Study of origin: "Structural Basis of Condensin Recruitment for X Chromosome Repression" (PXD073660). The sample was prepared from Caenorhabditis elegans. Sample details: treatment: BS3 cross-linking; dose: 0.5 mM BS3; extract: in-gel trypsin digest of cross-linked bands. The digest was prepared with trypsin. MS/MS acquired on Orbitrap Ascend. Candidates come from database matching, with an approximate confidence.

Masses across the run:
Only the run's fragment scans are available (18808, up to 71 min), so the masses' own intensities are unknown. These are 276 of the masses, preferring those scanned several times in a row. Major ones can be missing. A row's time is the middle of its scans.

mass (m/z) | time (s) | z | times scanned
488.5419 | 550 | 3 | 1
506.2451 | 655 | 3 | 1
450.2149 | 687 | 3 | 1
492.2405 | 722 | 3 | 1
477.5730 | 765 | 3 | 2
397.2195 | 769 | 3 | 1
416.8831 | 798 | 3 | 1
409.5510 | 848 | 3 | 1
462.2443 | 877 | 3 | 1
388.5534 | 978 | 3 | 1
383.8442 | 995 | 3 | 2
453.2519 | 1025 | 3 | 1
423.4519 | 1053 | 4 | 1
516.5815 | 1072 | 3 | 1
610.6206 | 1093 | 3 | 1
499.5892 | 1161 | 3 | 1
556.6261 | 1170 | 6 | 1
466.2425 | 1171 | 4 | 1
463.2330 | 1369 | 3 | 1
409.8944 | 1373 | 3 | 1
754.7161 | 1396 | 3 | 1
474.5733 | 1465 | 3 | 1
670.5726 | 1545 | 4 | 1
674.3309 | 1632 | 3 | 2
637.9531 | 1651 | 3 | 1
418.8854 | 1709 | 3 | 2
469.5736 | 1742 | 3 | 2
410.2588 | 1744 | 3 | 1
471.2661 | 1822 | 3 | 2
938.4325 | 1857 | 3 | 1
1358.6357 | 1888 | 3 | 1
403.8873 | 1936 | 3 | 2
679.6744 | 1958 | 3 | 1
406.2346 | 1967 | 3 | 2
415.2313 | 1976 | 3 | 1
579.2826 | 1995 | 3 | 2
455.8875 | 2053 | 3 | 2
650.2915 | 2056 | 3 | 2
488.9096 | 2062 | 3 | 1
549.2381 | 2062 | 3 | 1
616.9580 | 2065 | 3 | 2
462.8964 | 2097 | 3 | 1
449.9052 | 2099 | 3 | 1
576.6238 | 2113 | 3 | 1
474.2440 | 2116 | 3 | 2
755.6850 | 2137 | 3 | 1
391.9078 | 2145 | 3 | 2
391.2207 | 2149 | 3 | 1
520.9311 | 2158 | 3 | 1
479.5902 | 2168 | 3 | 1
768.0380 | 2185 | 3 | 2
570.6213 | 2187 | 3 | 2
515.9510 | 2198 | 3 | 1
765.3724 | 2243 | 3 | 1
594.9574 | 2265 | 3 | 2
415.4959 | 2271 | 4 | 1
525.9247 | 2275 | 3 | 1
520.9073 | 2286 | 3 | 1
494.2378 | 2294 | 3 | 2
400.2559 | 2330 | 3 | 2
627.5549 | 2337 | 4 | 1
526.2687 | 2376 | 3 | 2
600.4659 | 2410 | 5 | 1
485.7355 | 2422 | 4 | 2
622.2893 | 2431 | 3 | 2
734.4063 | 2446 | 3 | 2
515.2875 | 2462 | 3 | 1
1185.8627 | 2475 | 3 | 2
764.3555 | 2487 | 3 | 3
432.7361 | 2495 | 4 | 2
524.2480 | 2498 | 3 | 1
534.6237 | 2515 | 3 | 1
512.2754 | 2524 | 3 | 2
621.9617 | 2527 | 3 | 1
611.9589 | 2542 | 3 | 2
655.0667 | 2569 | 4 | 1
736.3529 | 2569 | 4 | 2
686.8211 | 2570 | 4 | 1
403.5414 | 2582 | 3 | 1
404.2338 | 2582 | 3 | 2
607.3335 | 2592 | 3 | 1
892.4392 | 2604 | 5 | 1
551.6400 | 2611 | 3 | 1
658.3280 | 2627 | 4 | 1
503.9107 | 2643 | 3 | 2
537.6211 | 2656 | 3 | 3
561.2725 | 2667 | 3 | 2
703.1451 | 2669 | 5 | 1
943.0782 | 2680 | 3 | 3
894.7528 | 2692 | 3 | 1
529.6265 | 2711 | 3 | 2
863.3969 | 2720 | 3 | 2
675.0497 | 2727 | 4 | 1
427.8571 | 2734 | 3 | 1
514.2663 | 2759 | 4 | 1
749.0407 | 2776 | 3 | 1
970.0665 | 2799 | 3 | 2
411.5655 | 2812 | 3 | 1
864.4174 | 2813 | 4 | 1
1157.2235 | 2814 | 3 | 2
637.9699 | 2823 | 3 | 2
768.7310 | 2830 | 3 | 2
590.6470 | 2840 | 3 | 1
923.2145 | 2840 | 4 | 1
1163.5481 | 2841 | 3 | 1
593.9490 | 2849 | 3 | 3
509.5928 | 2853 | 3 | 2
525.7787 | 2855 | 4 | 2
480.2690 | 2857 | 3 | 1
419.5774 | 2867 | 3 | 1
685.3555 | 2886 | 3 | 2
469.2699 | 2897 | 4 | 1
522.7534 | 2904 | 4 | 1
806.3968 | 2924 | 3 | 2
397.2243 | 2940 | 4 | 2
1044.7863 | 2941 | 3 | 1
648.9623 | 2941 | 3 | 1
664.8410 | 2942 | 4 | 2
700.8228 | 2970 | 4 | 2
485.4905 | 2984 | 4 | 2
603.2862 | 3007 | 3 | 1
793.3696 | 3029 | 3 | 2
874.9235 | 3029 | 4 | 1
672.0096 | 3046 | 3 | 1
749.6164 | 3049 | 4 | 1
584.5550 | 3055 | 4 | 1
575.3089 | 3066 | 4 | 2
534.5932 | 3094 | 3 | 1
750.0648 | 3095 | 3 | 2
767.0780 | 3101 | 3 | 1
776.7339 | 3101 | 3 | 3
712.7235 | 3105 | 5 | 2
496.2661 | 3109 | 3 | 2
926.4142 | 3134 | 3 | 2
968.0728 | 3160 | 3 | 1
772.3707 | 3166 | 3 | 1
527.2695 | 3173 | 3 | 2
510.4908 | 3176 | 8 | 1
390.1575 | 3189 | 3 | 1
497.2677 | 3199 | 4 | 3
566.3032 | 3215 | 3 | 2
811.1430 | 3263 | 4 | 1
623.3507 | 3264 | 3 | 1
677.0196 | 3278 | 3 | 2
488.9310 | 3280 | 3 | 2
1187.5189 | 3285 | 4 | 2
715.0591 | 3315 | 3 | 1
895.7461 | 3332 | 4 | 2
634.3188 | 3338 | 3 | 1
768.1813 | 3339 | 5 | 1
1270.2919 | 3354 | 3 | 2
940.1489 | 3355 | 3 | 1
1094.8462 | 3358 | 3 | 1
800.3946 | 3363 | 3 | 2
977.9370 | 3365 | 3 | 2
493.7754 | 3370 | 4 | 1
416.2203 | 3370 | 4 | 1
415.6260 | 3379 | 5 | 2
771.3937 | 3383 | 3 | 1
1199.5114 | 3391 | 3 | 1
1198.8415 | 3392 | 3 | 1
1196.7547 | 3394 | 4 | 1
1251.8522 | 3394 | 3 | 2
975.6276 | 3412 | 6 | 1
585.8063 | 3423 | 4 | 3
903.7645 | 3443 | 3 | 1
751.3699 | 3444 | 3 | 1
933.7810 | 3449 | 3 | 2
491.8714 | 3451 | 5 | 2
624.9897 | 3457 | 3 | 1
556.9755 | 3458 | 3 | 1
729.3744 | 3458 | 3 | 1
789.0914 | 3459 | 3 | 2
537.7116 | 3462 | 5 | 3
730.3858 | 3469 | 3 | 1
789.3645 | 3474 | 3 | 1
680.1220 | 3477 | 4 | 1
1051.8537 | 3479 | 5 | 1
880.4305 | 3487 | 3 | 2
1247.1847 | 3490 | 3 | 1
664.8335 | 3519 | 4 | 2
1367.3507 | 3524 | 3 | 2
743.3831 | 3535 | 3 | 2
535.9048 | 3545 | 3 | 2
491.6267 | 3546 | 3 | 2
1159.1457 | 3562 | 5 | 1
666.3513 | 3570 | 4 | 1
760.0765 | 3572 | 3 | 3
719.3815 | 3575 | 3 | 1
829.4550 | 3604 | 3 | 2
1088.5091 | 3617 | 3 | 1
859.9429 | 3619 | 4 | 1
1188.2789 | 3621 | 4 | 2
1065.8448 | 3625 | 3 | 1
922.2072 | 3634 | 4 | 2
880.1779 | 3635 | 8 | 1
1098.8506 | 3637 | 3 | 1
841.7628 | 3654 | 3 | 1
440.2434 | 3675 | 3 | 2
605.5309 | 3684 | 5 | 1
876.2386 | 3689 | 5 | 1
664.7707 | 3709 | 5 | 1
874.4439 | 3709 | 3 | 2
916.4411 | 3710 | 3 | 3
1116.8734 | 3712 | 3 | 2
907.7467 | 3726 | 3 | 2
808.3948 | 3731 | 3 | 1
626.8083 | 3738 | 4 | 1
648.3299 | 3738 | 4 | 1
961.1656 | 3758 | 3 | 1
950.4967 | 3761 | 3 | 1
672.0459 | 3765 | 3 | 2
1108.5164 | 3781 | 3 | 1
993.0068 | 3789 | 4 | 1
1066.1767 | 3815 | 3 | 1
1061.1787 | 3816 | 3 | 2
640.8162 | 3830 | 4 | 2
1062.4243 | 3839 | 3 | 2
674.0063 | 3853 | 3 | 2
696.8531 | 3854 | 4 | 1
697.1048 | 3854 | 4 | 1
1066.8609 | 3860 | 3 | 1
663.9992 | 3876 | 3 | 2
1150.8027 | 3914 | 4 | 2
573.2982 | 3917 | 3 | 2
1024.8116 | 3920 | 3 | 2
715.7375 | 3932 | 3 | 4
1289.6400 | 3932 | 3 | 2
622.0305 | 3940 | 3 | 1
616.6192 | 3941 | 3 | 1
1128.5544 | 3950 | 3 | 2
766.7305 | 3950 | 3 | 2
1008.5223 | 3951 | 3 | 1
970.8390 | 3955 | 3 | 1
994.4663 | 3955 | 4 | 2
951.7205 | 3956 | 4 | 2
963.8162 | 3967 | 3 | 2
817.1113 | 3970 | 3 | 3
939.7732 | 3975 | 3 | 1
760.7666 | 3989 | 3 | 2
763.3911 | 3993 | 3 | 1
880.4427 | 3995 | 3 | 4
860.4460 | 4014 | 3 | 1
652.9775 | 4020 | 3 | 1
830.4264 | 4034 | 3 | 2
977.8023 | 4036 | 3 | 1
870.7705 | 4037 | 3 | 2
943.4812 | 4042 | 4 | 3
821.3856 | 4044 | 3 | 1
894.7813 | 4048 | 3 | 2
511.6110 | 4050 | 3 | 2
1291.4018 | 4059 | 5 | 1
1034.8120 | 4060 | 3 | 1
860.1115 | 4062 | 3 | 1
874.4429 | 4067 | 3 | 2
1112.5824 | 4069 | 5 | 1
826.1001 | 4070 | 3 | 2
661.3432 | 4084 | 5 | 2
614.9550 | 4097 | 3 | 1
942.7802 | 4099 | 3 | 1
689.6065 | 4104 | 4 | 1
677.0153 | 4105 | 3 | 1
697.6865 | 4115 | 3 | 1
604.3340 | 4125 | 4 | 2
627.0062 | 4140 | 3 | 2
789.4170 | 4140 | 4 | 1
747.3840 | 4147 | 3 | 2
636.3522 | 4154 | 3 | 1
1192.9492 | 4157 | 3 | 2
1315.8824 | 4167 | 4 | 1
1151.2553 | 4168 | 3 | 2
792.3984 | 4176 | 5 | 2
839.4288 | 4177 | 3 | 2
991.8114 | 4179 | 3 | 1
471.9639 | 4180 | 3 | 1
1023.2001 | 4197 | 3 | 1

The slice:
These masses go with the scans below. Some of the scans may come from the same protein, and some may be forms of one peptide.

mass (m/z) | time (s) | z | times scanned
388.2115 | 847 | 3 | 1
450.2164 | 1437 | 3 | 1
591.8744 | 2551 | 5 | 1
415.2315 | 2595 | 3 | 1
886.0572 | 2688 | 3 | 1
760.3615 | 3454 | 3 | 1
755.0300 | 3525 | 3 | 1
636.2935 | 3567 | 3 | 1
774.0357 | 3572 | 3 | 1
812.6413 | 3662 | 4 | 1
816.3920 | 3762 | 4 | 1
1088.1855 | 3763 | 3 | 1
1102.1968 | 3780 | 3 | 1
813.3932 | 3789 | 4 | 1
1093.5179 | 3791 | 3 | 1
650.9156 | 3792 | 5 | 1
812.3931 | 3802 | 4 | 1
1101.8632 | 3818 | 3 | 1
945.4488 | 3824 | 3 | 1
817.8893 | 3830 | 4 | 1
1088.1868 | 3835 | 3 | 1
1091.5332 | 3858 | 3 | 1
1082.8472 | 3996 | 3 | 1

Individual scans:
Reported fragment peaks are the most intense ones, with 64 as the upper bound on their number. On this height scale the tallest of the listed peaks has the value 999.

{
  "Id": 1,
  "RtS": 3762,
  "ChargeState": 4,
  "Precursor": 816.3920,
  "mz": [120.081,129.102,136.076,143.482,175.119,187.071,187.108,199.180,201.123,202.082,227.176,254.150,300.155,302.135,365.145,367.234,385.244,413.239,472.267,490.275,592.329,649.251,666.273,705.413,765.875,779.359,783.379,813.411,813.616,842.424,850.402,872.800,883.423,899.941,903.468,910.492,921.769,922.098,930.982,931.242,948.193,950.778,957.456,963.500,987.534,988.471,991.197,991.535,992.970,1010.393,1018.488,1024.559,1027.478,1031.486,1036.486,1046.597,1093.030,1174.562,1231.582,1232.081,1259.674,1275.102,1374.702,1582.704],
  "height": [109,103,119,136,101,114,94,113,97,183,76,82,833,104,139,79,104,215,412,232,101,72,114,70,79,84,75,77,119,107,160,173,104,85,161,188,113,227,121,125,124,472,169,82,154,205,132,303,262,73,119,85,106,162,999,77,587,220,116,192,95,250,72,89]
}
Marked peaks:
136.076,imm(Y)
175.119,y1
187.071,b2
187.108,internal VS
199.180,internal LL-CO
201.123,internal LS
202.082,internal SN
227.176,internal LL
300.155,b3
302.135,internal SDV
365.145,internal SNY
385.244,a4
413.239,b4
472.267,y3-H2O
490.275,y3
783.379,y20+++
842.424,y14++
850.402,y22+++
883.423,y23+++
899.941,y15++
903.468,y7
921.769,y24+++
922.098,y24+++ isotope
950.778,y25+++
957.456,y16++
988.471,y26+++
992.970,y17++
1018.488,y8
1027.478,y18-H2O++
1036.486,y18++
1093.030,y19++
1174.562,y20++
1231.582,y21++
1232.081,y21++ isotope
1259.674,y10
1275.102,y22++
1374.702,y11
Hits:
- ADLLSDVSNYISADDTAHDLKDANIDW(ox)LR, 0.75
- something unlisted, 0.25
From: Condensin complex subunit dpy-26 (dpy-26, G5EGE9), if the peptide is right

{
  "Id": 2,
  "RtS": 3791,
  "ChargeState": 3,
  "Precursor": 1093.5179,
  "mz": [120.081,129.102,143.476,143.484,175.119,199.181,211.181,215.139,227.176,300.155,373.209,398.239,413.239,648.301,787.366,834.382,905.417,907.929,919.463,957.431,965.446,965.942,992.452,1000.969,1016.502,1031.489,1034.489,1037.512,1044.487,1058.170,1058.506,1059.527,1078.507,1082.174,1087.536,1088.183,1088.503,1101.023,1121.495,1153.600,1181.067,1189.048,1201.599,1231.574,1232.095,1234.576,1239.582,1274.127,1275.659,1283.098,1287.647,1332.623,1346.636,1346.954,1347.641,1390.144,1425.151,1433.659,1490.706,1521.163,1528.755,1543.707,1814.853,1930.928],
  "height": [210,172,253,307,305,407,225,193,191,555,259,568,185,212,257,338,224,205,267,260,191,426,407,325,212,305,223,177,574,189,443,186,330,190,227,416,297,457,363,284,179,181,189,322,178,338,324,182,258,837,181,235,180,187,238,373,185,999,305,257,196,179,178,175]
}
Marked peaks:
175.119,y1
199.181,internal LL-CO
227.176,internal LL
300.155,b3
413.239,b4
907.929,y15++
919.463,y7
965.446,y16++
965.942,y16++ isotope
992.452,y17-NH3++
1000.969,y17++
1034.489,y8
1044.487,y18++
1078.507,b10
1101.023,y19++
1239.582,y21++
1275.659,y10
1283.098,y22++
1332.623,y23++
1390.144,y24++
1425.151,y25-NH3++
1433.659,y25++
1543.707,b28-H2O++
1814.853,y15
Hits:
- ADLLSDVSNYISADDTAHDLKDANIDW(diox)LR, 0.80
- something unlisted, 0.20
From: Condensin complex subunit dpy-26 (dpy-26, G5EGE9), if the peptide is right

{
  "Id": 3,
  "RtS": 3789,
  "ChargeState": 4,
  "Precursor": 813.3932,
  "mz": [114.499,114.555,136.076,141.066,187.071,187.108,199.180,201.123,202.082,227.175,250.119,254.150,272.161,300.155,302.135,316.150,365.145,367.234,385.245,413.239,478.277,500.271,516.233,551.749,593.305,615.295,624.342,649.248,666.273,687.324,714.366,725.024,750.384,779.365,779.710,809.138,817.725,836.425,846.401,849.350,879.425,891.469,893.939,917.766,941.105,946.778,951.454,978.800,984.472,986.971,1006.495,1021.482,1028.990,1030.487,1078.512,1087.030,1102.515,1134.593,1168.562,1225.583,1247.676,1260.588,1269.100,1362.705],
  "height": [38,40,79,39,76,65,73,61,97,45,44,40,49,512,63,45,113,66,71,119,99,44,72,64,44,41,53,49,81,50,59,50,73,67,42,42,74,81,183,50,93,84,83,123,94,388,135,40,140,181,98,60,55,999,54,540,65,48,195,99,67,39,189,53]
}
Marked peaks:
136.076,imm(Y)
187.071,b2
187.108,internal VS
199.180,internal LL-CO
201.123,internal LS
202.082,internal SN
227.175,internal LL
272.161,a3
300.155,b3
302.135,internal SDV
316.150,internal LSD
365.145,internal SNY
385.245,a4
413.239,b4
478.277,y3
500.271,b5
593.305,y4
615.295,b6
624.342,y10++
687.324,y18+++
714.366,b7
725.024,y19+++
750.384,y12++
809.138,prec-NH3++++
836.425,y14++
846.401,y22+++
879.425,y23+++
891.469,y7
893.939,y15++
917.766,y24+++
946.778,y25+++
951.454,y16++
984.472,y26+++
986.971,y17++
1006.495,y8
1021.482,y18-H2O++
1030.487,y18++
1078.512,b10
1087.030,y19++
1134.593,y9
1168.562,y20++
1225.583,y21++
1247.676,y10
1269.100,y22++
1362.705,y11
Hits:
- ADLLSDVSNYISADDTAHDLKDANIDW(kyn)LR, 0.85
- something unlisted, 0.15
From: Condensin complex subunit dpy-26 (dpy-26, G5EGE9)

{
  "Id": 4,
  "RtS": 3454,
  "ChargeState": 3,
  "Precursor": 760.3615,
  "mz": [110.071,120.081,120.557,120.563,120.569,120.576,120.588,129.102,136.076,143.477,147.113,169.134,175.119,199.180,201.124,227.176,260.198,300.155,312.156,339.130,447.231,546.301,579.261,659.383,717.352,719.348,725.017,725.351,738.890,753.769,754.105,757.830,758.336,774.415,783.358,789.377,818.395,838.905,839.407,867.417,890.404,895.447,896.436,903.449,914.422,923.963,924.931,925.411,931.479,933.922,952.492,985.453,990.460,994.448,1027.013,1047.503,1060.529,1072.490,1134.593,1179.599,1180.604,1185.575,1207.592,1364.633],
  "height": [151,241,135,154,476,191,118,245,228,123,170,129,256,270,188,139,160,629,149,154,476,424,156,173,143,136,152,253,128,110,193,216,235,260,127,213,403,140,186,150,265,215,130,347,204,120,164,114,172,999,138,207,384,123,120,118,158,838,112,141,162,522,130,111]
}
Marked peaks: -
Hits: no peptide assigned

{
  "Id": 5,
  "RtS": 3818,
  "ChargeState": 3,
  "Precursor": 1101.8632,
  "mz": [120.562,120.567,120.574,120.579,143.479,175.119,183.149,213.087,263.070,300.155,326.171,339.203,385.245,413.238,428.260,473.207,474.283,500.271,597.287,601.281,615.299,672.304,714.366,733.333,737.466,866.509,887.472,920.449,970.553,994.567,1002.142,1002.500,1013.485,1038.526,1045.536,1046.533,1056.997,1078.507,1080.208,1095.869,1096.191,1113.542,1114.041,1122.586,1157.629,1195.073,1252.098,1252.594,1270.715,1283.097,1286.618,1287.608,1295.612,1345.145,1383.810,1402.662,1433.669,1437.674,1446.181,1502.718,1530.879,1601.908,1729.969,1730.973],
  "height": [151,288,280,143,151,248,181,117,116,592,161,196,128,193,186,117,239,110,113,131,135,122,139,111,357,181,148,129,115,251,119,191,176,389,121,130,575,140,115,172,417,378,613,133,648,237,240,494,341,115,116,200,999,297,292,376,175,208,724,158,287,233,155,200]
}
Marked peaks:
175.119,y1
300.155,b3
385.245,a4
413.238,b4
474.283,y3
500.271,b5
597.287,b6-H2O
615.299,b6
714.366,b7
887.472,y7
920.449,y15++
1002.142,y26+++
1002.500,y8
1013.485,y17++
1056.997,y18++
1078.507,b10
1095.869,prec-H2O+++
1096.191,prec-NH3+++
1113.542,y19++
1114.041,y19++ isotope
1195.073,y20++
1252.098,y21++
1252.594,y21++ isotope
1295.612,y22++
1345.145,y23++
1402.662,y24++
1437.674,y25-NH3++
1446.181,y25++
1502.718,y26++
Hits:
- ADLLSDVSNYISADDTAHDLK(cam)DANIDWLR, 0.25
- ADLLSDVSNYISADDTAH(cam)DLKDANIDWLR, 0.25
- ADLLSDVSNYISADDTAHD(cam)LKDANIDWLR, 0.10
- ADLLSDVSNYISADD(cam)TAHDLKDANIDWLR, 0.10
- something unlisted, 0.30
The doubt is over which residue is modified.
From: Condensin complex subunit dpy-26 (dpy-26, G5EGE9), if the peptide is right

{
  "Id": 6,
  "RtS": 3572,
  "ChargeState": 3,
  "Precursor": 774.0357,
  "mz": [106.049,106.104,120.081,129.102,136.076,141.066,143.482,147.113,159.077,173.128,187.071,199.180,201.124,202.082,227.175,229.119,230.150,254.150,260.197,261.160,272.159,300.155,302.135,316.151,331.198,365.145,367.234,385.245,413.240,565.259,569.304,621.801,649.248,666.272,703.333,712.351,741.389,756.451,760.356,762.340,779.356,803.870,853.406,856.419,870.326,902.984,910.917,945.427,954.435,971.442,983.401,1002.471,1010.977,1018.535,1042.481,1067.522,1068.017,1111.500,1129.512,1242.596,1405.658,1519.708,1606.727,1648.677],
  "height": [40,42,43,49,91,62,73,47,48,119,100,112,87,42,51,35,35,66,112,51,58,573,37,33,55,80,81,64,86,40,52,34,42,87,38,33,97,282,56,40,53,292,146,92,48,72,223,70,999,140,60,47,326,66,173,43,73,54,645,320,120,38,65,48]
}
Compared with scan 3, the neutral mass is about 930.46 Da lighter. The peaks in common include that scan's b2, b3 and b4. Moved by the same mass, divided by the ion's charge: that scan's y18++ to 565.259 (y10++ here), y19++ to 621.801 (y11++ here), y20++ to 703.333 (y12++ here), y21++ to 760.356 (y13++ here), y22++ to 803.870 (y14++ here).
Marked peaks:
129.102,y1-H2O
136.076,imm(Y)
147.113,y1
159.077,a2
173.128,internal LS-CO
187.071,b2
199.180,internal LL-CO
201.124,internal LS
202.082,internal SN
227.175,internal LL
229.119,internal DL
260.197,y2
272.159,a3
300.155,b3
302.135,internal SDV
316.151,internal LSD
365.145,internal SNY
385.245,a4
413.240,b4
565.259,y10++
569.304,y4
621.801,y11++
703.333,y12++
741.389,y6
760.356,y13++
803.870,y14++
853.406,y15++
856.419,y7
910.917,y16++
945.427,y17-H2O++
954.435,y17++
971.442,y8
1002.471,y18-NH3++
1010.977,y18++
1042.481,y9
1067.522,y19++
1068.017,y19++ isotope
1111.500,y10-H2O
1129.512,y10
1242.596,y11
1405.658,y12
1519.708,y13
1606.727,y14
Hits:
- ADLLSDVSNYISADDTAH(cam)DLK, 0.50
- ADLLSDVSNYISADDTAHD(cam)LK, 0.20
- something unlisted, 0.30
The doubt is over which residue is modified.
From: Condensin complex subunit dpy-26 (dpy-26, G5EGE9), if the peptide is right

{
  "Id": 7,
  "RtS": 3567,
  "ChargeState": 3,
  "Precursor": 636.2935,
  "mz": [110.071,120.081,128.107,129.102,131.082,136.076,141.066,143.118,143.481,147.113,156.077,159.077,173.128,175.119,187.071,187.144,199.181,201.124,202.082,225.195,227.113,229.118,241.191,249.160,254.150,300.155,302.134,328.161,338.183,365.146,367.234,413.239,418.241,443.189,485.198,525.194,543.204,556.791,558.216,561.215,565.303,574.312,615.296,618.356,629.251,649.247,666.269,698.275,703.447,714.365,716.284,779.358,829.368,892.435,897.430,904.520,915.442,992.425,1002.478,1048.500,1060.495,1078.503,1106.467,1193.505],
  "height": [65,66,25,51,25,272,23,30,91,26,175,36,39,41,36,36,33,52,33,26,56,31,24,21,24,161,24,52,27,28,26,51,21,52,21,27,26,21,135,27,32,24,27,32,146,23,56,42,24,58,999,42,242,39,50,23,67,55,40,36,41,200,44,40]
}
Against scan 3, this peptide measures about 1343.69 Da lighter. The peaks in common include that scan's b2, b3, b4, b6, b7 and b10.
Marked peaks:
110.071,imm(H)
136.076,imm(Y)
156.077,y1
159.077,a2
173.128,internal LS-CO
187.071,b2
201.124,internal LS
202.082,internal SN
227.113,y2
229.118,internal DL
300.155,b3
302.134,internal SDV
328.161,y3
365.146,internal SNY
413.239,b4
443.189,y4
558.216,y5
615.296,b6
629.251,y6
698.275,y7-H2O
714.365,b7
716.284,y7
829.368,y8
897.430,b9-H2O
915.442,b9
992.425,y9
1060.495,b10-H2O
1078.503,b10
1106.467,y10
1193.505,y11
Hits:
- ADLLSDVSNYISADDTAH, 0.99
From: Condensin complex subunit dpy-26 (dpy-26, G5EGE9)

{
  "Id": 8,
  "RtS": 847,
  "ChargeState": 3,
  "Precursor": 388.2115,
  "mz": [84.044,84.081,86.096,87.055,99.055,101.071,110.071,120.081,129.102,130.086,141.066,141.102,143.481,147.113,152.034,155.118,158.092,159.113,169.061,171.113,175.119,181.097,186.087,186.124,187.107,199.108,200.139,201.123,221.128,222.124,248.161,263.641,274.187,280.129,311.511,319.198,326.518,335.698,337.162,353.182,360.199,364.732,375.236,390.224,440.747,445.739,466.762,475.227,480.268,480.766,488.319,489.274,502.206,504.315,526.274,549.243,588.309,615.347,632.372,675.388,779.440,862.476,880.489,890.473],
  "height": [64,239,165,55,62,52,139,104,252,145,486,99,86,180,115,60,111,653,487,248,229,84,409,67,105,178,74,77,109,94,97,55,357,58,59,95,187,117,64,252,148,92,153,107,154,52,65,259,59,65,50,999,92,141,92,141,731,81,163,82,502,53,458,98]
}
Marked peaks:
84.044,imm(Q-NH3)
84.081,imm(K-NH3)
87.055,imm(N)
101.071,imm(Q)
120.081,imm(F)
129.102,y1-H2O
130.086,y1-NH3
147.113,y1
158.092,a2
169.061,b2-NH3
186.087,b2
248.161,y2
319.198,y3
326.518,y8+++
390.224,y6++
440.747,y7++
480.268,y8-H2O++
480.766,y8-NH3++
489.274,y8++
504.315,y4
615.347,y5-NH3
632.372,y5
779.440,y6
862.476,y7-H2O
880.489,y7
Hits:
- ANPTFQK(cam)ATK, 0.90
From: Condensin complex subunit dpy-26 (dpy-26, G5EGE9)

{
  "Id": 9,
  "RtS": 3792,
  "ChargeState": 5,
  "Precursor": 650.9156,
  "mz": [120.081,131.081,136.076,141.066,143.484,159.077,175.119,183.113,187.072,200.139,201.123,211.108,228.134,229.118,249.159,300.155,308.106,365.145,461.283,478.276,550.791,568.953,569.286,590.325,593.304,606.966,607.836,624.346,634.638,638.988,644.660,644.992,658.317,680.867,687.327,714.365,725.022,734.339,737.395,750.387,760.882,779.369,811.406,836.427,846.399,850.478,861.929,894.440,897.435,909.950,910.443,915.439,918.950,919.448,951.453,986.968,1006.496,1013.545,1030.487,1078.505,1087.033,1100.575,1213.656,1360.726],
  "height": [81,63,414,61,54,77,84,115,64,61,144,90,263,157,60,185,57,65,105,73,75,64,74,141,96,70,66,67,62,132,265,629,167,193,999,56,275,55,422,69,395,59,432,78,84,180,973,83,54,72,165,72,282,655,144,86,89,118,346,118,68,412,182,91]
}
The same neutral mass as scan 3, in a different charge state and at about the same time. Recurring here: that scan's y14++, y16++, y17++, y18++, y18+++, y19++, y19+++ and y22+++.
Marked peaks:
136.076,imm(Y)
159.077,a2
175.119,y1
187.072,b2
300.155,b3
365.145,internal SNY
478.276,y3
593.304,y4
624.346,y10++
634.638,y16+++
658.317,y17+++
687.327,y18+++
714.365,b7
725.022,y19+++
750.387,y12++
779.369,y20+++
836.427,y14++
846.399,y22+++
897.435,b9-H2O
915.439,b9
951.453,y16++
986.968,y17++
1006.496,y8
1030.487,y18++
1078.505,b10
1087.033,y19++
Hits:
- ADLLSDVSNYISADDTAHDLKDANIDW(kyn)LR, 0.85
- something unlisted, 0.15
From: Condensin complex subunit dpy-26 (dpy-26, G5EGE9)

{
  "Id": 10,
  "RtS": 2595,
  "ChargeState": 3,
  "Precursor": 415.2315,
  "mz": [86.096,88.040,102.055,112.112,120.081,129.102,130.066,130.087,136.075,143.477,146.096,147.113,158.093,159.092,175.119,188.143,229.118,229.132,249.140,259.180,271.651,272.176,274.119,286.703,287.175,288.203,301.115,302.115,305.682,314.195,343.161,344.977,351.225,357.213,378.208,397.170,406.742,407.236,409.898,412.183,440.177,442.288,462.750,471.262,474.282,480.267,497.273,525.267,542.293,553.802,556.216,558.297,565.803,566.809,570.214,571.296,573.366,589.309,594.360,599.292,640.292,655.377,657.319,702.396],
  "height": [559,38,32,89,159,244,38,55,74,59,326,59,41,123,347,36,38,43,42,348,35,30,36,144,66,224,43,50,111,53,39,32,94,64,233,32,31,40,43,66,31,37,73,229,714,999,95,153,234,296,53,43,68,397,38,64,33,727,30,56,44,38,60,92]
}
Marked peaks:
86.096,imm(L/I)
88.040,imm(D)
158.093,y1-NH3
159.092,imm(W)
175.119,y1
229.132,y3-NH3++
271.651,b5++
288.203,y2
301.115,internal DAN
343.161,internal NID
357.213,b3
474.282,y3
525.267,b5-NH3
542.293,b5
565.803,y9++
571.296,y4-H2O
589.309,y4
655.377,b6
702.396,y5
Hits:
- LKDANIDWLR, 0.99
From: Condensin complex subunit dpy-26 (dpy-26, G5EGE9)

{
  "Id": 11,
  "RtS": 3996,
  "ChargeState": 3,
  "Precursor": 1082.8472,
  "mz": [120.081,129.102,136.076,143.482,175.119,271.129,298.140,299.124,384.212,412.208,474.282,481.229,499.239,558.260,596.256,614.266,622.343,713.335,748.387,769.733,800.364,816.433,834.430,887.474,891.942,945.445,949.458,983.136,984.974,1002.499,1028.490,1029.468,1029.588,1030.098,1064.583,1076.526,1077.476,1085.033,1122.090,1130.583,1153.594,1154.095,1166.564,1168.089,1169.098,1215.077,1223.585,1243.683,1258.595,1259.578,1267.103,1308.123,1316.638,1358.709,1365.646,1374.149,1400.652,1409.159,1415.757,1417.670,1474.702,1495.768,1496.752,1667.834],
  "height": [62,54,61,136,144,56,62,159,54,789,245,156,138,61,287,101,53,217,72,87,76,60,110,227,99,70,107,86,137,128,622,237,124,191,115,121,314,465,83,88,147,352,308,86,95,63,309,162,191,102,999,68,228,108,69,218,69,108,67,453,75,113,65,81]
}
Relative to scan 9, the neutral mass is about 4.02 Da lighter. The peaks in common include scan 9's y1. Shifted by that mass, divided by the ion's charge: that scan's y10++ to 622.343, y12++ to 748.387, y14++ to 834.430, y16++ to 949.458, y17++ to 984.974.
Marked peaks:
136.076,imm(Y)
175.119,y1
474.282,y3
622.343,y10++
748.387,y12++
816.433,y6
834.430,y14++
887.474,y7
891.942,y15++
949.458,y16++
983.136,y26+++
984.974,y17++
1002.499,y8
1028.490,y18++
1076.526,y19-NH3++
1085.033,y19++
1166.564,y20++
1215.077,y21-NH3++
1223.585,y21++
1243.683,y10
1258.595,y22-NH3++
1267.103,y22++
1308.123,y23-NH3++
1316.638,y23++
1358.709,y11
1365.646,y24-NH3++
1374.149,y24++
1409.159,y25-NH3++
1417.670,y25++
1495.768,y12
Hits:
- ADLLSDVSNYISADDTAHDLKDANIDWLR, 0.90
From: Condensin complex subunit dpy-26 (dpy-26, G5EGE9)

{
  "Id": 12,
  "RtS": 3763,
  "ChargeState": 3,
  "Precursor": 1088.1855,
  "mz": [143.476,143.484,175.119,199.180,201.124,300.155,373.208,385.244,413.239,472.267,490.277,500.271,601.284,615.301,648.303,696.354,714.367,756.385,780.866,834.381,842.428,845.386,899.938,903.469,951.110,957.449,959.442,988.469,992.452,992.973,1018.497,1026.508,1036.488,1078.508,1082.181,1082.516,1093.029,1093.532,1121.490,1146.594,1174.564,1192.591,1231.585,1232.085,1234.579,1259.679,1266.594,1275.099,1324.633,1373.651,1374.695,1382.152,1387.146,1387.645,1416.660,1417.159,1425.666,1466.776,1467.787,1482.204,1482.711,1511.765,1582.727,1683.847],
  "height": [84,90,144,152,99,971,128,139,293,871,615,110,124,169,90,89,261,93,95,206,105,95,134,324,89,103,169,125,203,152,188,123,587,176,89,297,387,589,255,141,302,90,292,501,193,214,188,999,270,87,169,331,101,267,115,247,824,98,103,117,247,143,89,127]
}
Compared with scan 11, this peptide measures about 16.01 Da heavier. Recurring here: that scan's y1. Shifted by that mass: scan 11's y7 to 903.469, y8 to 1018.497, y10 to 1259.679, y11 to 1374.695, y12 to 1511.765.
Marked peaks:
175.119,y1
201.124,internal LS
300.155,b3
385.244,a4
413.239,b4
472.267,y3-H2O
490.277,y3
500.271,b5
615.301,b6
696.354,b7-H2O
714.367,b7
756.385,y12++
842.428,y14++
899.938,y15++
903.469,y7
957.449,y16++
988.469,y26+++
992.973,y17++
1018.497,y8
1036.488,y18++
1078.508,b10
1082.181,prec-H2O+++
1082.516,prec-NH3+++
1093.029,y19++
1093.532,y19++ isotope
1146.594,y9
1174.564,y20++
1231.585,y21++
1232.085,y21++ isotope
1259.679,y10
1266.594,y22-NH3++
1275.099,y22++
1324.633,y23++
1374.695,y11
1382.152,y24++
1387.146,b26++
1387.645,b26++ isotope
1416.660,y25-H2O++
1417.159,y25-NH3++
1425.666,y25++
1482.204,y26++
1482.711,y26++ isotope
1511.765,y12
1683.847,y14
Hits:
- ADLLSDVSNYISADDTAHDLKDANIDW(ox)LR, 0.75
- something unlisted, 0.25
From: Condensin complex subunit dpy-26 (dpy-26, G5EGE9), if the peptide is right

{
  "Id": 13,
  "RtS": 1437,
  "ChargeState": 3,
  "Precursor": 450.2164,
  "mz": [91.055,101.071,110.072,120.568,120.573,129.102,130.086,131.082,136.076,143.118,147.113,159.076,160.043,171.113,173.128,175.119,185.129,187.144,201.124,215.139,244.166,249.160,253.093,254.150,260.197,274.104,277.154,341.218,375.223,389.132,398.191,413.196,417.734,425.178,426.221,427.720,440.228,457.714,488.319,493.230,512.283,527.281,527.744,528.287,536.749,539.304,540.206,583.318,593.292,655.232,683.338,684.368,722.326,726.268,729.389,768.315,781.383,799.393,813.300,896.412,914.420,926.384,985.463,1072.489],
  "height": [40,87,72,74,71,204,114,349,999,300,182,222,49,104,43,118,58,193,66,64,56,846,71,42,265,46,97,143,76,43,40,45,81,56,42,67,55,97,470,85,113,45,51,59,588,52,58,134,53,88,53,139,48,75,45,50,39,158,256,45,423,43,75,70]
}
Marked peaks:
110.072,imm(H)
129.102,y1-H2O
130.086,y1-NH3
131.082,internal SA-CO
136.076,imm(Y)
147.113,y1
159.076,internal SA
173.128,internal IS-CO
201.124,internal IS
249.160,a2
253.093,internal HD
260.197,y2
274.104,internal SAD
277.154,b2
375.223,y3
389.132,internal SADD
425.178,internal DTAH
457.714,y8++
493.230,y9++
512.283,y4
527.744,y10-H2O++
536.749,y10++
583.318,y5
593.292,y11++
684.368,y6
781.383,y7-H2O
799.393,y7
896.412,y8-H2O
914.420,y8
985.463,y9
1072.489,y10
Hits:
- YISADDTAHDLK, 0.99
From: Condensin complex subunit dpy-26 (dpy-26, G5EGE9)

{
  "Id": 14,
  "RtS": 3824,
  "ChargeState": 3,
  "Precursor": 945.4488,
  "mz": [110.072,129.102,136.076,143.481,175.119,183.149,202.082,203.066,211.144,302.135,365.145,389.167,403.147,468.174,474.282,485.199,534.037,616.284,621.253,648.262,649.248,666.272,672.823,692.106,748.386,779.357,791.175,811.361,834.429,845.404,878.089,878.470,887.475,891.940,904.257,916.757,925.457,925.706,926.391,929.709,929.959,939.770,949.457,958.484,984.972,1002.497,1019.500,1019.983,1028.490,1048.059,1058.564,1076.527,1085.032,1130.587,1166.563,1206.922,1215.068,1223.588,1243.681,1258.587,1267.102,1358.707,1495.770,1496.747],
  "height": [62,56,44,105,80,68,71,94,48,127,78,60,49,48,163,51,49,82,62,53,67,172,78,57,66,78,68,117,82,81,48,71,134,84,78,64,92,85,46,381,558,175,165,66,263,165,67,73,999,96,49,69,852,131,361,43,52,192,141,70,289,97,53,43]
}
Relative to scan 11, this peptide measures about 412.20 Da lighter. The peaks in common include that scan's y15++, y16++, y17++, y18++, y19++, y20++, y21++ and y22++.
Marked peaks:
110.072,imm(H)
136.076,imm(Y)
175.119,y1
202.082,internal SN
203.066,b2
302.135,b3
365.145,internal SNY
389.167,b4
403.147,internal ADDT
474.282,y3
485.199,b5-H2O
648.262,b6-H2O
649.248,b6-NH3
666.272,b6
748.386,y12++
779.357,b7
834.429,y14++
878.089,y23+++
887.475,y7
891.940,y15++
939.770,prec-NH3+++
949.457,y16++
984.972,y17++
1002.497,y8
1019.983,y18-NH3++
1028.490,y18++
1076.527,y19-NH3++
1085.032,y19++
1130.587,y9
1166.563,y20++
1215.068,y21-NH3++
1223.588,y21++
1243.681,y10
1258.587,y22-NH3++
1267.102,y22++
1358.707,y11
1495.770,y12
Hits:
- SDVSNYISADDTAHDLKDANIDWLR, 0.99
From: Condensin complex subunit dpy-26 (dpy-26, G5EGE9)

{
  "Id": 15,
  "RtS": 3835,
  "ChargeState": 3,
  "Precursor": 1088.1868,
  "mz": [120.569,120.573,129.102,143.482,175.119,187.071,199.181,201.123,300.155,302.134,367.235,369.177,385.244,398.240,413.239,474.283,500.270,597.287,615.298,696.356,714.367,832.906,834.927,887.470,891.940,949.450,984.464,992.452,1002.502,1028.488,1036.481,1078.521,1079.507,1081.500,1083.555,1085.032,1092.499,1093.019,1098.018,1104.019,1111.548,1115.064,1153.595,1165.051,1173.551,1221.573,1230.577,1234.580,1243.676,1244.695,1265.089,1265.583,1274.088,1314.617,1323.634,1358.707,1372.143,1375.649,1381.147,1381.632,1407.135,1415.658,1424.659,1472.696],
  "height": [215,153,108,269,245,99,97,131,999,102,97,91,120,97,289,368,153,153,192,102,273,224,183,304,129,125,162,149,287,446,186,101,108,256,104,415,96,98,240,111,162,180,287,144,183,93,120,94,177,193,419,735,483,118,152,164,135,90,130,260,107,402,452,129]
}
Marked peaks: -
Hits: none found

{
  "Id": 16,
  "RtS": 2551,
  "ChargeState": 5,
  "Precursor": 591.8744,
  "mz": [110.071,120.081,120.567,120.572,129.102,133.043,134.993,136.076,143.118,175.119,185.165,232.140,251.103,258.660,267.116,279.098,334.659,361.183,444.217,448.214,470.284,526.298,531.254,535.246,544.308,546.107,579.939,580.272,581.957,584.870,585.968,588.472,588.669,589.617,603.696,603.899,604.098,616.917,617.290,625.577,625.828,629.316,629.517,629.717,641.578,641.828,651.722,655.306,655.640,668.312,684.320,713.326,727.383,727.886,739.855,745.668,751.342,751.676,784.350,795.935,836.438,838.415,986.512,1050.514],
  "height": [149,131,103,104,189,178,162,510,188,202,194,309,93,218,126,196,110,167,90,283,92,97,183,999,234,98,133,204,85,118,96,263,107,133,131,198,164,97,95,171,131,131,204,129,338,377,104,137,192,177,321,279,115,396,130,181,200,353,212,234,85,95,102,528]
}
Marked peaks:
110.071,imm(H)
120.081,imm(F)
133.043,imm(C(cam))
136.076,imm(Y)
175.119,y1
232.140,y2
334.659,y6++
444.217,y4
526.298,b6-H2O
531.254,y5
544.308,b6
588.472,prec-NH3^5
588.669,prec-NH3^5 isotope
617.290,y16+++
655.306,y17+++
655.640,y17+++ isotope
668.312,y6
684.320,y18+++
713.326,y19+++
739.855,y13++
751.342,y20+++
751.676,y20+++ isotope
838.415,y8
Hits:
- ATKGSVC(cam)NSSNSFHSLNYYGIHSPDGR, 0.99
From: Condensin complex subunit dpy-26 (dpy-26, G5EGE9)

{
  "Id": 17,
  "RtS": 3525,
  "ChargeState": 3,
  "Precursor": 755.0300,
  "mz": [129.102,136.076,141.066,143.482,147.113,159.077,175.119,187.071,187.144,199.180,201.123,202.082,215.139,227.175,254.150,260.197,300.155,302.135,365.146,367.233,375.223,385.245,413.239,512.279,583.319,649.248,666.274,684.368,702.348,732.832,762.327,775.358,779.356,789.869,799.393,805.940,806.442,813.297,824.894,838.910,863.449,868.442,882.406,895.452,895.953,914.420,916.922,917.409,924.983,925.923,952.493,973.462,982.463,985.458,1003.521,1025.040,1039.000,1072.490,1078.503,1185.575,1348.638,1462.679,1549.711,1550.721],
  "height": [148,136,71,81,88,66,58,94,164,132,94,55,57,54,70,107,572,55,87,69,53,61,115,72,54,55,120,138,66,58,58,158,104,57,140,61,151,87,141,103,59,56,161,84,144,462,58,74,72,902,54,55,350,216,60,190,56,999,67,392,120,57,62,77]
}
Against scan 7, this peptide measures about 356.21 Da heavier. The peaks in common include that scan's b2, b3, b4 and b10. Moved by the same mass: that scan's y1 to 512.279 (y4 here), y2 to 583.319 (y5 here), y3 to 684.368 (y6 here), y4 to 799.393 (y7 here), y5 to 914.420 (y8 here).
Marked peaks:
129.102,y1-H2O
136.076,imm(Y)
147.113,y1
159.077,a2
187.071,b2
199.180,internal LL-CO
201.123,internal LS
202.082,internal SN
227.175,internal LL
260.197,y2
300.155,b3
302.135,internal SDV
365.146,internal SNY
375.223,y3
385.245,a4
413.239,b4
512.279,y4
583.319,y5
684.368,y6
775.358,y14++
799.393,y7
824.894,y15++
882.406,y16++
914.420,y8
916.922,y17-H2O++
917.409,y17-NH3++
925.923,y17++
973.462,y18-H2O++
982.463,y18++
985.458,y9
1039.000,y19++
1072.490,y10
1078.503,b10
1185.575,y11
1348.638,y12
1462.679,y13
1549.711,y14
1550.721,y14 isotope
Hits:
- ADLLSDVSNYISADDTAHDLK, 0.99
From: Condensin complex subunit dpy-26 (dpy-26, G5EGE9)

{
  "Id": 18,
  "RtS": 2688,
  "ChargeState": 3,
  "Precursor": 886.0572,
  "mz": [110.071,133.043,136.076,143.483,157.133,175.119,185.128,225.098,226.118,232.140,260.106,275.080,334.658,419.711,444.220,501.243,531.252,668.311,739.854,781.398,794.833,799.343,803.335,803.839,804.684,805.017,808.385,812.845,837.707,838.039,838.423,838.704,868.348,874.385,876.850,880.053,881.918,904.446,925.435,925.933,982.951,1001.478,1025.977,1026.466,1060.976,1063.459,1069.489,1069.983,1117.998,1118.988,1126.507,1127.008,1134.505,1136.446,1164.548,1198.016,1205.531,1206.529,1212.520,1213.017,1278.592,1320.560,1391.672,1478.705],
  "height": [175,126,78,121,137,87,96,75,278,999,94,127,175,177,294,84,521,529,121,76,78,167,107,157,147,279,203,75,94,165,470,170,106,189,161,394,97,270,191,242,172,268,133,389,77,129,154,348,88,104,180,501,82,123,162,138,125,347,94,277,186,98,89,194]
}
Relative to scan 16, the neutral mass is about 299.19 Da lighter. The peaks in common include that scan's y1, y2, y4, y5, y6, y6++, y8 and y13++.
Marked peaks:
110.071,imm(H)
133.043,imm(C(cam))
136.076,imm(Y)
175.119,y1
225.098,internal HS
226.118,b3-H2O
232.140,y2
260.106,internal VC(cam)
275.080,internal C(cam)N
334.658,y6++
419.711,y8++
444.220,y4
501.243,y9++
531.252,y5
668.311,y6
739.854,y13++
781.398,y7
805.017,y21+++
808.385,y14++
838.039,y22+++
838.423,y8
880.053,prec-H2O+++
881.918,y15++
925.435,y16++
925.933,y16++ isotope
982.951,y17++
1001.478,y9
1026.466,y18++
1060.976,y19-H2O++
1063.459,b19++
1069.983,y19++
1117.998,y20-H2O++
1127.008,y20++
1164.548,y10
1198.016,y21-H2O++
1213.017,b22++
1278.592,y11
1391.672,y12
1478.705,y13
Hits:
- GSVC(cam)NSSN(deam)SFHSLNYYGIHSPDGR, 0.50
- GSVC(cam)NSSNSFHSLNYYGIHSPDGR as its M+1 isotope, 0.45
The 1 Da shift has two readings: isotope or deamidation.
From: Condensin complex subunit dpy-26 (dpy-26, G5EGE9)

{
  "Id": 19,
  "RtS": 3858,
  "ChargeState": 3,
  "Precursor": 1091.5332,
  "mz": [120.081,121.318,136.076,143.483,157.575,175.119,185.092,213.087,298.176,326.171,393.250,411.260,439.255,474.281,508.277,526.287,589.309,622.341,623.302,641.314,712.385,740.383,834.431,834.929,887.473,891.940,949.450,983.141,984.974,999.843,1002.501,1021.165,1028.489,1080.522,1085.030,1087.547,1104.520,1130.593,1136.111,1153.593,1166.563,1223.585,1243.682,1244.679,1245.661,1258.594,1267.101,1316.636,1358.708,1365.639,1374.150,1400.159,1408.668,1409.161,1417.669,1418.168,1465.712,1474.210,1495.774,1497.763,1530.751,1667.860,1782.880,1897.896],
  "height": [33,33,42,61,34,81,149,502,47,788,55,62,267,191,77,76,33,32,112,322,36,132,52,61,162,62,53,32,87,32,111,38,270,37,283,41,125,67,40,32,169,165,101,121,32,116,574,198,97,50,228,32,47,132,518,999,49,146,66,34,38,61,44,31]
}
Against scan 11, this peptide measures about 26.06 Da heavier. Shared peaks include that scan's y19++, y20++, y21++, y22++, y23++, y24++, y25++ and y26+++.
Marked peaks:
136.076,imm(Y)
175.119,y1
185.092,a2
213.087,b2
298.176,a3
326.171,b3
411.260,a4
439.255,b4
474.281,y3
508.277,b5-H2O
526.287,b5
589.309,y4
622.341,y10++
623.302,b6-H2O
641.314,b6
712.385,a7
740.383,b7
834.431,y14++
834.929,y14++ isotope
887.473,y7
891.940,y15++
949.450,y16++
983.141,y26+++
984.974,y17++
1002.501,y8
1028.489,y18++
1085.030,y19++
1104.520,b10
1130.593,y9
1166.563,y20++
1223.585,y21++
1243.682,y10
1244.679,y10 isotope
1258.594,y22-NH3++
1267.101,y22++
1316.636,y23++
1358.708,y11
1365.639,y24-NH3++
1374.150,y24++
1400.159,b26++
1408.668,y25-H2O++
1409.161,y25-NH3++
1417.669,y25++
1418.168,y25++ isotope
1474.210,y26++
1495.774,y12
1530.751,y27++
1667.860,y14
1782.880,y15
1897.896,y16
Hits:
- (+26)-ADLLSDVSNYISADDTAHDLKDANIDWLR, 0.90
From: Condensin complex subunit dpy-26 (dpy-26, G5EGE9)

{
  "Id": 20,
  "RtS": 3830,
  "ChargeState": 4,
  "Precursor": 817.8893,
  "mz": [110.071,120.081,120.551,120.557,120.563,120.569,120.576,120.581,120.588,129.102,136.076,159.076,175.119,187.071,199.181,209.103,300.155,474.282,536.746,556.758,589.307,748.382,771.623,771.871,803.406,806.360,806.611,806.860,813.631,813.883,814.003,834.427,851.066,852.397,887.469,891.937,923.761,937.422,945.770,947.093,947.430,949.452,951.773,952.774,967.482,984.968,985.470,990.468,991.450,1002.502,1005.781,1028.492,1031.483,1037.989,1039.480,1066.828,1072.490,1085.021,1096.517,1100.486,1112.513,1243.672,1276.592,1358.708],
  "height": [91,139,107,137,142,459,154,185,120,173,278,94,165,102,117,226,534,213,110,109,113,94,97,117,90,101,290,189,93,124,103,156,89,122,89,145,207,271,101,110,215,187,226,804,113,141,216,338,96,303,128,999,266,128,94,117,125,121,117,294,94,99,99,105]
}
Relative to scan 11, this peptide measures about 22.01 Da heavier. Recurring here: that scan's y11, y12++, y14++, y15++, y16++, y17++, y18++ and y19++. Shifted by that mass, divided by the ion's charge: scan 11's y26+++ to 990.468.
Marked peaks:
110.071,imm(H)
136.076,imm(Y)
159.076,a2
175.119,y1
187.071,b2
209.103,internal AH
300.155,b3
474.282,y3
589.307,y4
748.382,y12++
813.631,prec-NH3++++
813.883,prec-NH3++++ isotope
834.427,y14++
887.469,y7
891.937,y15++
923.761,y24+++
937.422,b9
949.452,y16++
952.774,y25+++
984.968,y17++
985.470,y8-NH3
990.468,y26+++
1002.502,y8
1028.492,y18++
1072.490,a10
1085.021,y19++
1100.486,b10
1243.672,y10
1358.708,y11
Hits:
- ADLLSDVSNYISADDTAHDLKDANIDWLR and a sodium ion in place of a proton (+21.982 Da), position not fixed by the fragments, 0.90
From: Condensin complex subunit dpy-26 (dpy-26, G5EGE9)

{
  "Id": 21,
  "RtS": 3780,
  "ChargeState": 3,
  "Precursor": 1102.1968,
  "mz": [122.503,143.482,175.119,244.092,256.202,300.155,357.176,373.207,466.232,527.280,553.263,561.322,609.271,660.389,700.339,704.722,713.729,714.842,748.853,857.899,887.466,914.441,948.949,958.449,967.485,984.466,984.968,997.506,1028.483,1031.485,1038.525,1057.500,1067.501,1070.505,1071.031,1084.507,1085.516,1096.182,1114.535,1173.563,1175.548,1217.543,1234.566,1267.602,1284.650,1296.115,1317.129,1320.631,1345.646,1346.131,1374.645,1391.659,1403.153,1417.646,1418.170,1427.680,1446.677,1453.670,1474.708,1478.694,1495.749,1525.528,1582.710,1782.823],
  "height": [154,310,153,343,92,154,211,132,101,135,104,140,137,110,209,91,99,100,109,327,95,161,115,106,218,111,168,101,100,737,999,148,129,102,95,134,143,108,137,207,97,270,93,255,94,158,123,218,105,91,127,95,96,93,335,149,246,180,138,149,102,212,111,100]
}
Marked peaks: -
Hits: no reliable match

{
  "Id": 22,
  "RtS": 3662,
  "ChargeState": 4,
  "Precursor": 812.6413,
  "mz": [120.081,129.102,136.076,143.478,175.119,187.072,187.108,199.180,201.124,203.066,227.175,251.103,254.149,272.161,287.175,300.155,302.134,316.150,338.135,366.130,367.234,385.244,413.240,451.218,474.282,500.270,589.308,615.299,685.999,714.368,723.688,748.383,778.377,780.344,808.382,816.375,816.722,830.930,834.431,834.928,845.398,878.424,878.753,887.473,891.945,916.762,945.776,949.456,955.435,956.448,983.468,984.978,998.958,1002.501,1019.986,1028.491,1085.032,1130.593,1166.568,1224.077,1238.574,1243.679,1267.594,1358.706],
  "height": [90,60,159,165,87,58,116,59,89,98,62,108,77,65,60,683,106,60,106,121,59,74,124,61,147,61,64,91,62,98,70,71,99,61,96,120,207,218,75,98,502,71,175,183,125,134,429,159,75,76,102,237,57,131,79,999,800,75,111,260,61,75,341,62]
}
Relative to scan 11, this peptide measures about 1.02 Da heavier. The peaks in common include scan 11's y12++, y14++, y15++, y16++, y17++, y18++, y19++ and y20++. Shifted by that mass, divided by the ion's charge: scan 11's y21++ to 1224.077, y22++ to 1267.594, y26+++ to 983.468.
Marked peaks:
136.076,imm(Y)
175.119,y1
187.072,b2
187.108,internal VS
199.180,internal LL-CO
201.124,internal LS
203.066,internal SD
227.175,internal LL
272.161,a3
300.155,b3
302.134,internal SDV
316.150,internal LSD
366.130,internal SN(deam)Y
385.244,a4
413.240,b4
474.282,y3
500.270,b5
589.308,y4
615.299,b6
685.999,y18+++
714.368,b7
723.688,y19+++
748.383,y12++
808.382,prec-NH3++++
834.431,y14++
834.928,y14++ isotope
845.398,y22+++
878.424,y23+++
878.753,y23+++ isotope
887.473,y7
891.945,y15++
916.762,y24+++
945.776,y25+++
949.456,y16++
983.468,y26+++
984.978,y17++
1002.501,y8
1019.986,y18-NH3++
1028.491,y18++
1085.032,y19++
1130.593,y9
1166.568,y20++
1224.077,y21++
1243.679,y10
1267.594,y22++
1358.706,y11
Hits:
- ADLLSDVSN(deam)YISADDTAHDLKDANIDWLR, 0.98
From: Condensin complex subunit dpy-26 (dpy-26, G5EGE9)

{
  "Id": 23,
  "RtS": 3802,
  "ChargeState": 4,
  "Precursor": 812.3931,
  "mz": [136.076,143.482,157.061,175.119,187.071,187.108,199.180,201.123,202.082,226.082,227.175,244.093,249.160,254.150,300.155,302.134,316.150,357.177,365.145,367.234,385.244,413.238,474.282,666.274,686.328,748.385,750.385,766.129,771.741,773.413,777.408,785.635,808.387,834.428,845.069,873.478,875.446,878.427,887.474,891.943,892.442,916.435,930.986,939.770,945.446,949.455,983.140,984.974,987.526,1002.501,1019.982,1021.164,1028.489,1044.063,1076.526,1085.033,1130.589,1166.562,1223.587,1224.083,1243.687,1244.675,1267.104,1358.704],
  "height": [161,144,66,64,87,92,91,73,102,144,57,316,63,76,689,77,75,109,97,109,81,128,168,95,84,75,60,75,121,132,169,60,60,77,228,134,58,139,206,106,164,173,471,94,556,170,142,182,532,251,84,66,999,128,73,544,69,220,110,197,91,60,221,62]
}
Same neutral mass as scan 11, in a different charge state, but 3 min earlier. The peaks in common include that scan's y16++, y17++, y18++, y19++, y20++, y21++, y22++ and y26+++.
Marked peaks:
136.076,imm(Y)
175.119,y1
187.071,b2
187.108,internal VS
199.180,internal LL-CO
201.123,internal LS
202.082,internal SN
227.175,internal LL
300.155,b3
302.134,internal SDV
316.150,internal LSD
365.145,internal SNY
385.244,a4
413.238,b4
474.282,y3
748.385,y12++
834.428,y14++
845.069,y22+++
887.474,y7
891.943,y15++
892.442,y15++ isotope
916.435,y24+++
945.446,y25+++
949.455,y16++
983.140,y26+++
984.974,y17++
1002.501,y8
1019.982,y18-NH3++
1028.489,y18++
1076.526,y19-NH3++
1085.033,y19++
1130.589,y9
1166.562,y20++
1223.587,y21++
1224.083,y21++ isotope
1243.687,y10
1267.104,y22++
1358.704,y11
Hits:
- ADLLSDVSNYISADDTAHDLKDANIDWLR, 0.99
From: Condensin complex subunit dpy-26 (dpy-26, G5EGE9)

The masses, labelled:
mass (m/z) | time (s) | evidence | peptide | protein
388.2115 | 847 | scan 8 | ANPTFQK(cam)ATK | dpy-26
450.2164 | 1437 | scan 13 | YISADDTAHDLK | dpy-26
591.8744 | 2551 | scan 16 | ATKGSVC(cam)NSSNSFHSLNYYGIHSPDGR | dpy-26
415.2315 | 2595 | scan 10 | LKDANIDWLR | dpy-26
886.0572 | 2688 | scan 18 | GSVC(cam)NSSN(deam)SFHSLNYYGIHSPDGR (uncertain) | dpy-26
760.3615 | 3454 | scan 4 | no label | -
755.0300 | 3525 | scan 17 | ADLLSDVSNYISADDTAHDLK | dpy-26
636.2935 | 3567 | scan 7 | ADLLSDVSNYISADDTAH | dpy-26
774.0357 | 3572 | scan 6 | ADLLSDVSNYISADDTAH(cam)DLK (uncertain) | dpy-26, if the peptide is right
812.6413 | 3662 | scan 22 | ADLLSDVSN(deam)YISADDTAHDLKDANIDWLR | dpy-26
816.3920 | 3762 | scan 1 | ADLLSDVSNYISADDTAHDLKDANIDW(ox)LR (uncertain) | dpy-26, if the peptide is right
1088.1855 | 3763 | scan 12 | ADLLSDVSNYISADDTAHDLKDANIDW(ox)LR (uncertain) | dpy-26, if the peptide is right
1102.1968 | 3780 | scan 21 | no label | -
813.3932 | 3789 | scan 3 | ADLLSDVSNYISADDTAHDLKDANIDW(kyn)LR | dpy-26
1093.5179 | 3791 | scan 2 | ADLLSDVSNYISADDTAHDLKDANIDW(diox)LR (uncertain) | dpy-26, if the peptide is right
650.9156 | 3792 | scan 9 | ADLLSDVSNYISADDTAHDLKDANIDW(kyn)LR | dpy-26
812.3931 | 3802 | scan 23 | ADLLSDVSNYISADDTAHDLKDANIDWLR | dpy-26
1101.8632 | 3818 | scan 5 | ADLLSDVSNYISADDTAHDLK(cam)DANIDWLR (only a guess) | dpy-26, if the peptide is right
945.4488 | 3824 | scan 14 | SDVSNYISADDTAHDLKDANIDWLR | dpy-26
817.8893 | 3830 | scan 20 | ADLLSDVSNYISADDTAHDLKDANIDWLR + a sodium ion in place of a proton (+21.982 Da) (site open) | dpy-26
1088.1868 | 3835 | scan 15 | no label | -
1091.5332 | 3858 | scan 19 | (+26)-ADLLSDVSNYISADDTAHDLKDANIDWLR | dpy-26
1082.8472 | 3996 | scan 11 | ADLLSDVSNYISADDTAHDLKDANIDWLR | dpy-26

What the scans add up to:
- Scans 3, 7, 8, 9, 10, 11, 13, 14, 16, 17, 18, 19, 20, 22 and 23: 9 peptides of Condensin complex subunit dpy-26 (dpy-26, G5EGE9). These scans cover residues 235-297 of its 1263 residues. Scans 1, 2, 5, 6 and 12 may belong here too.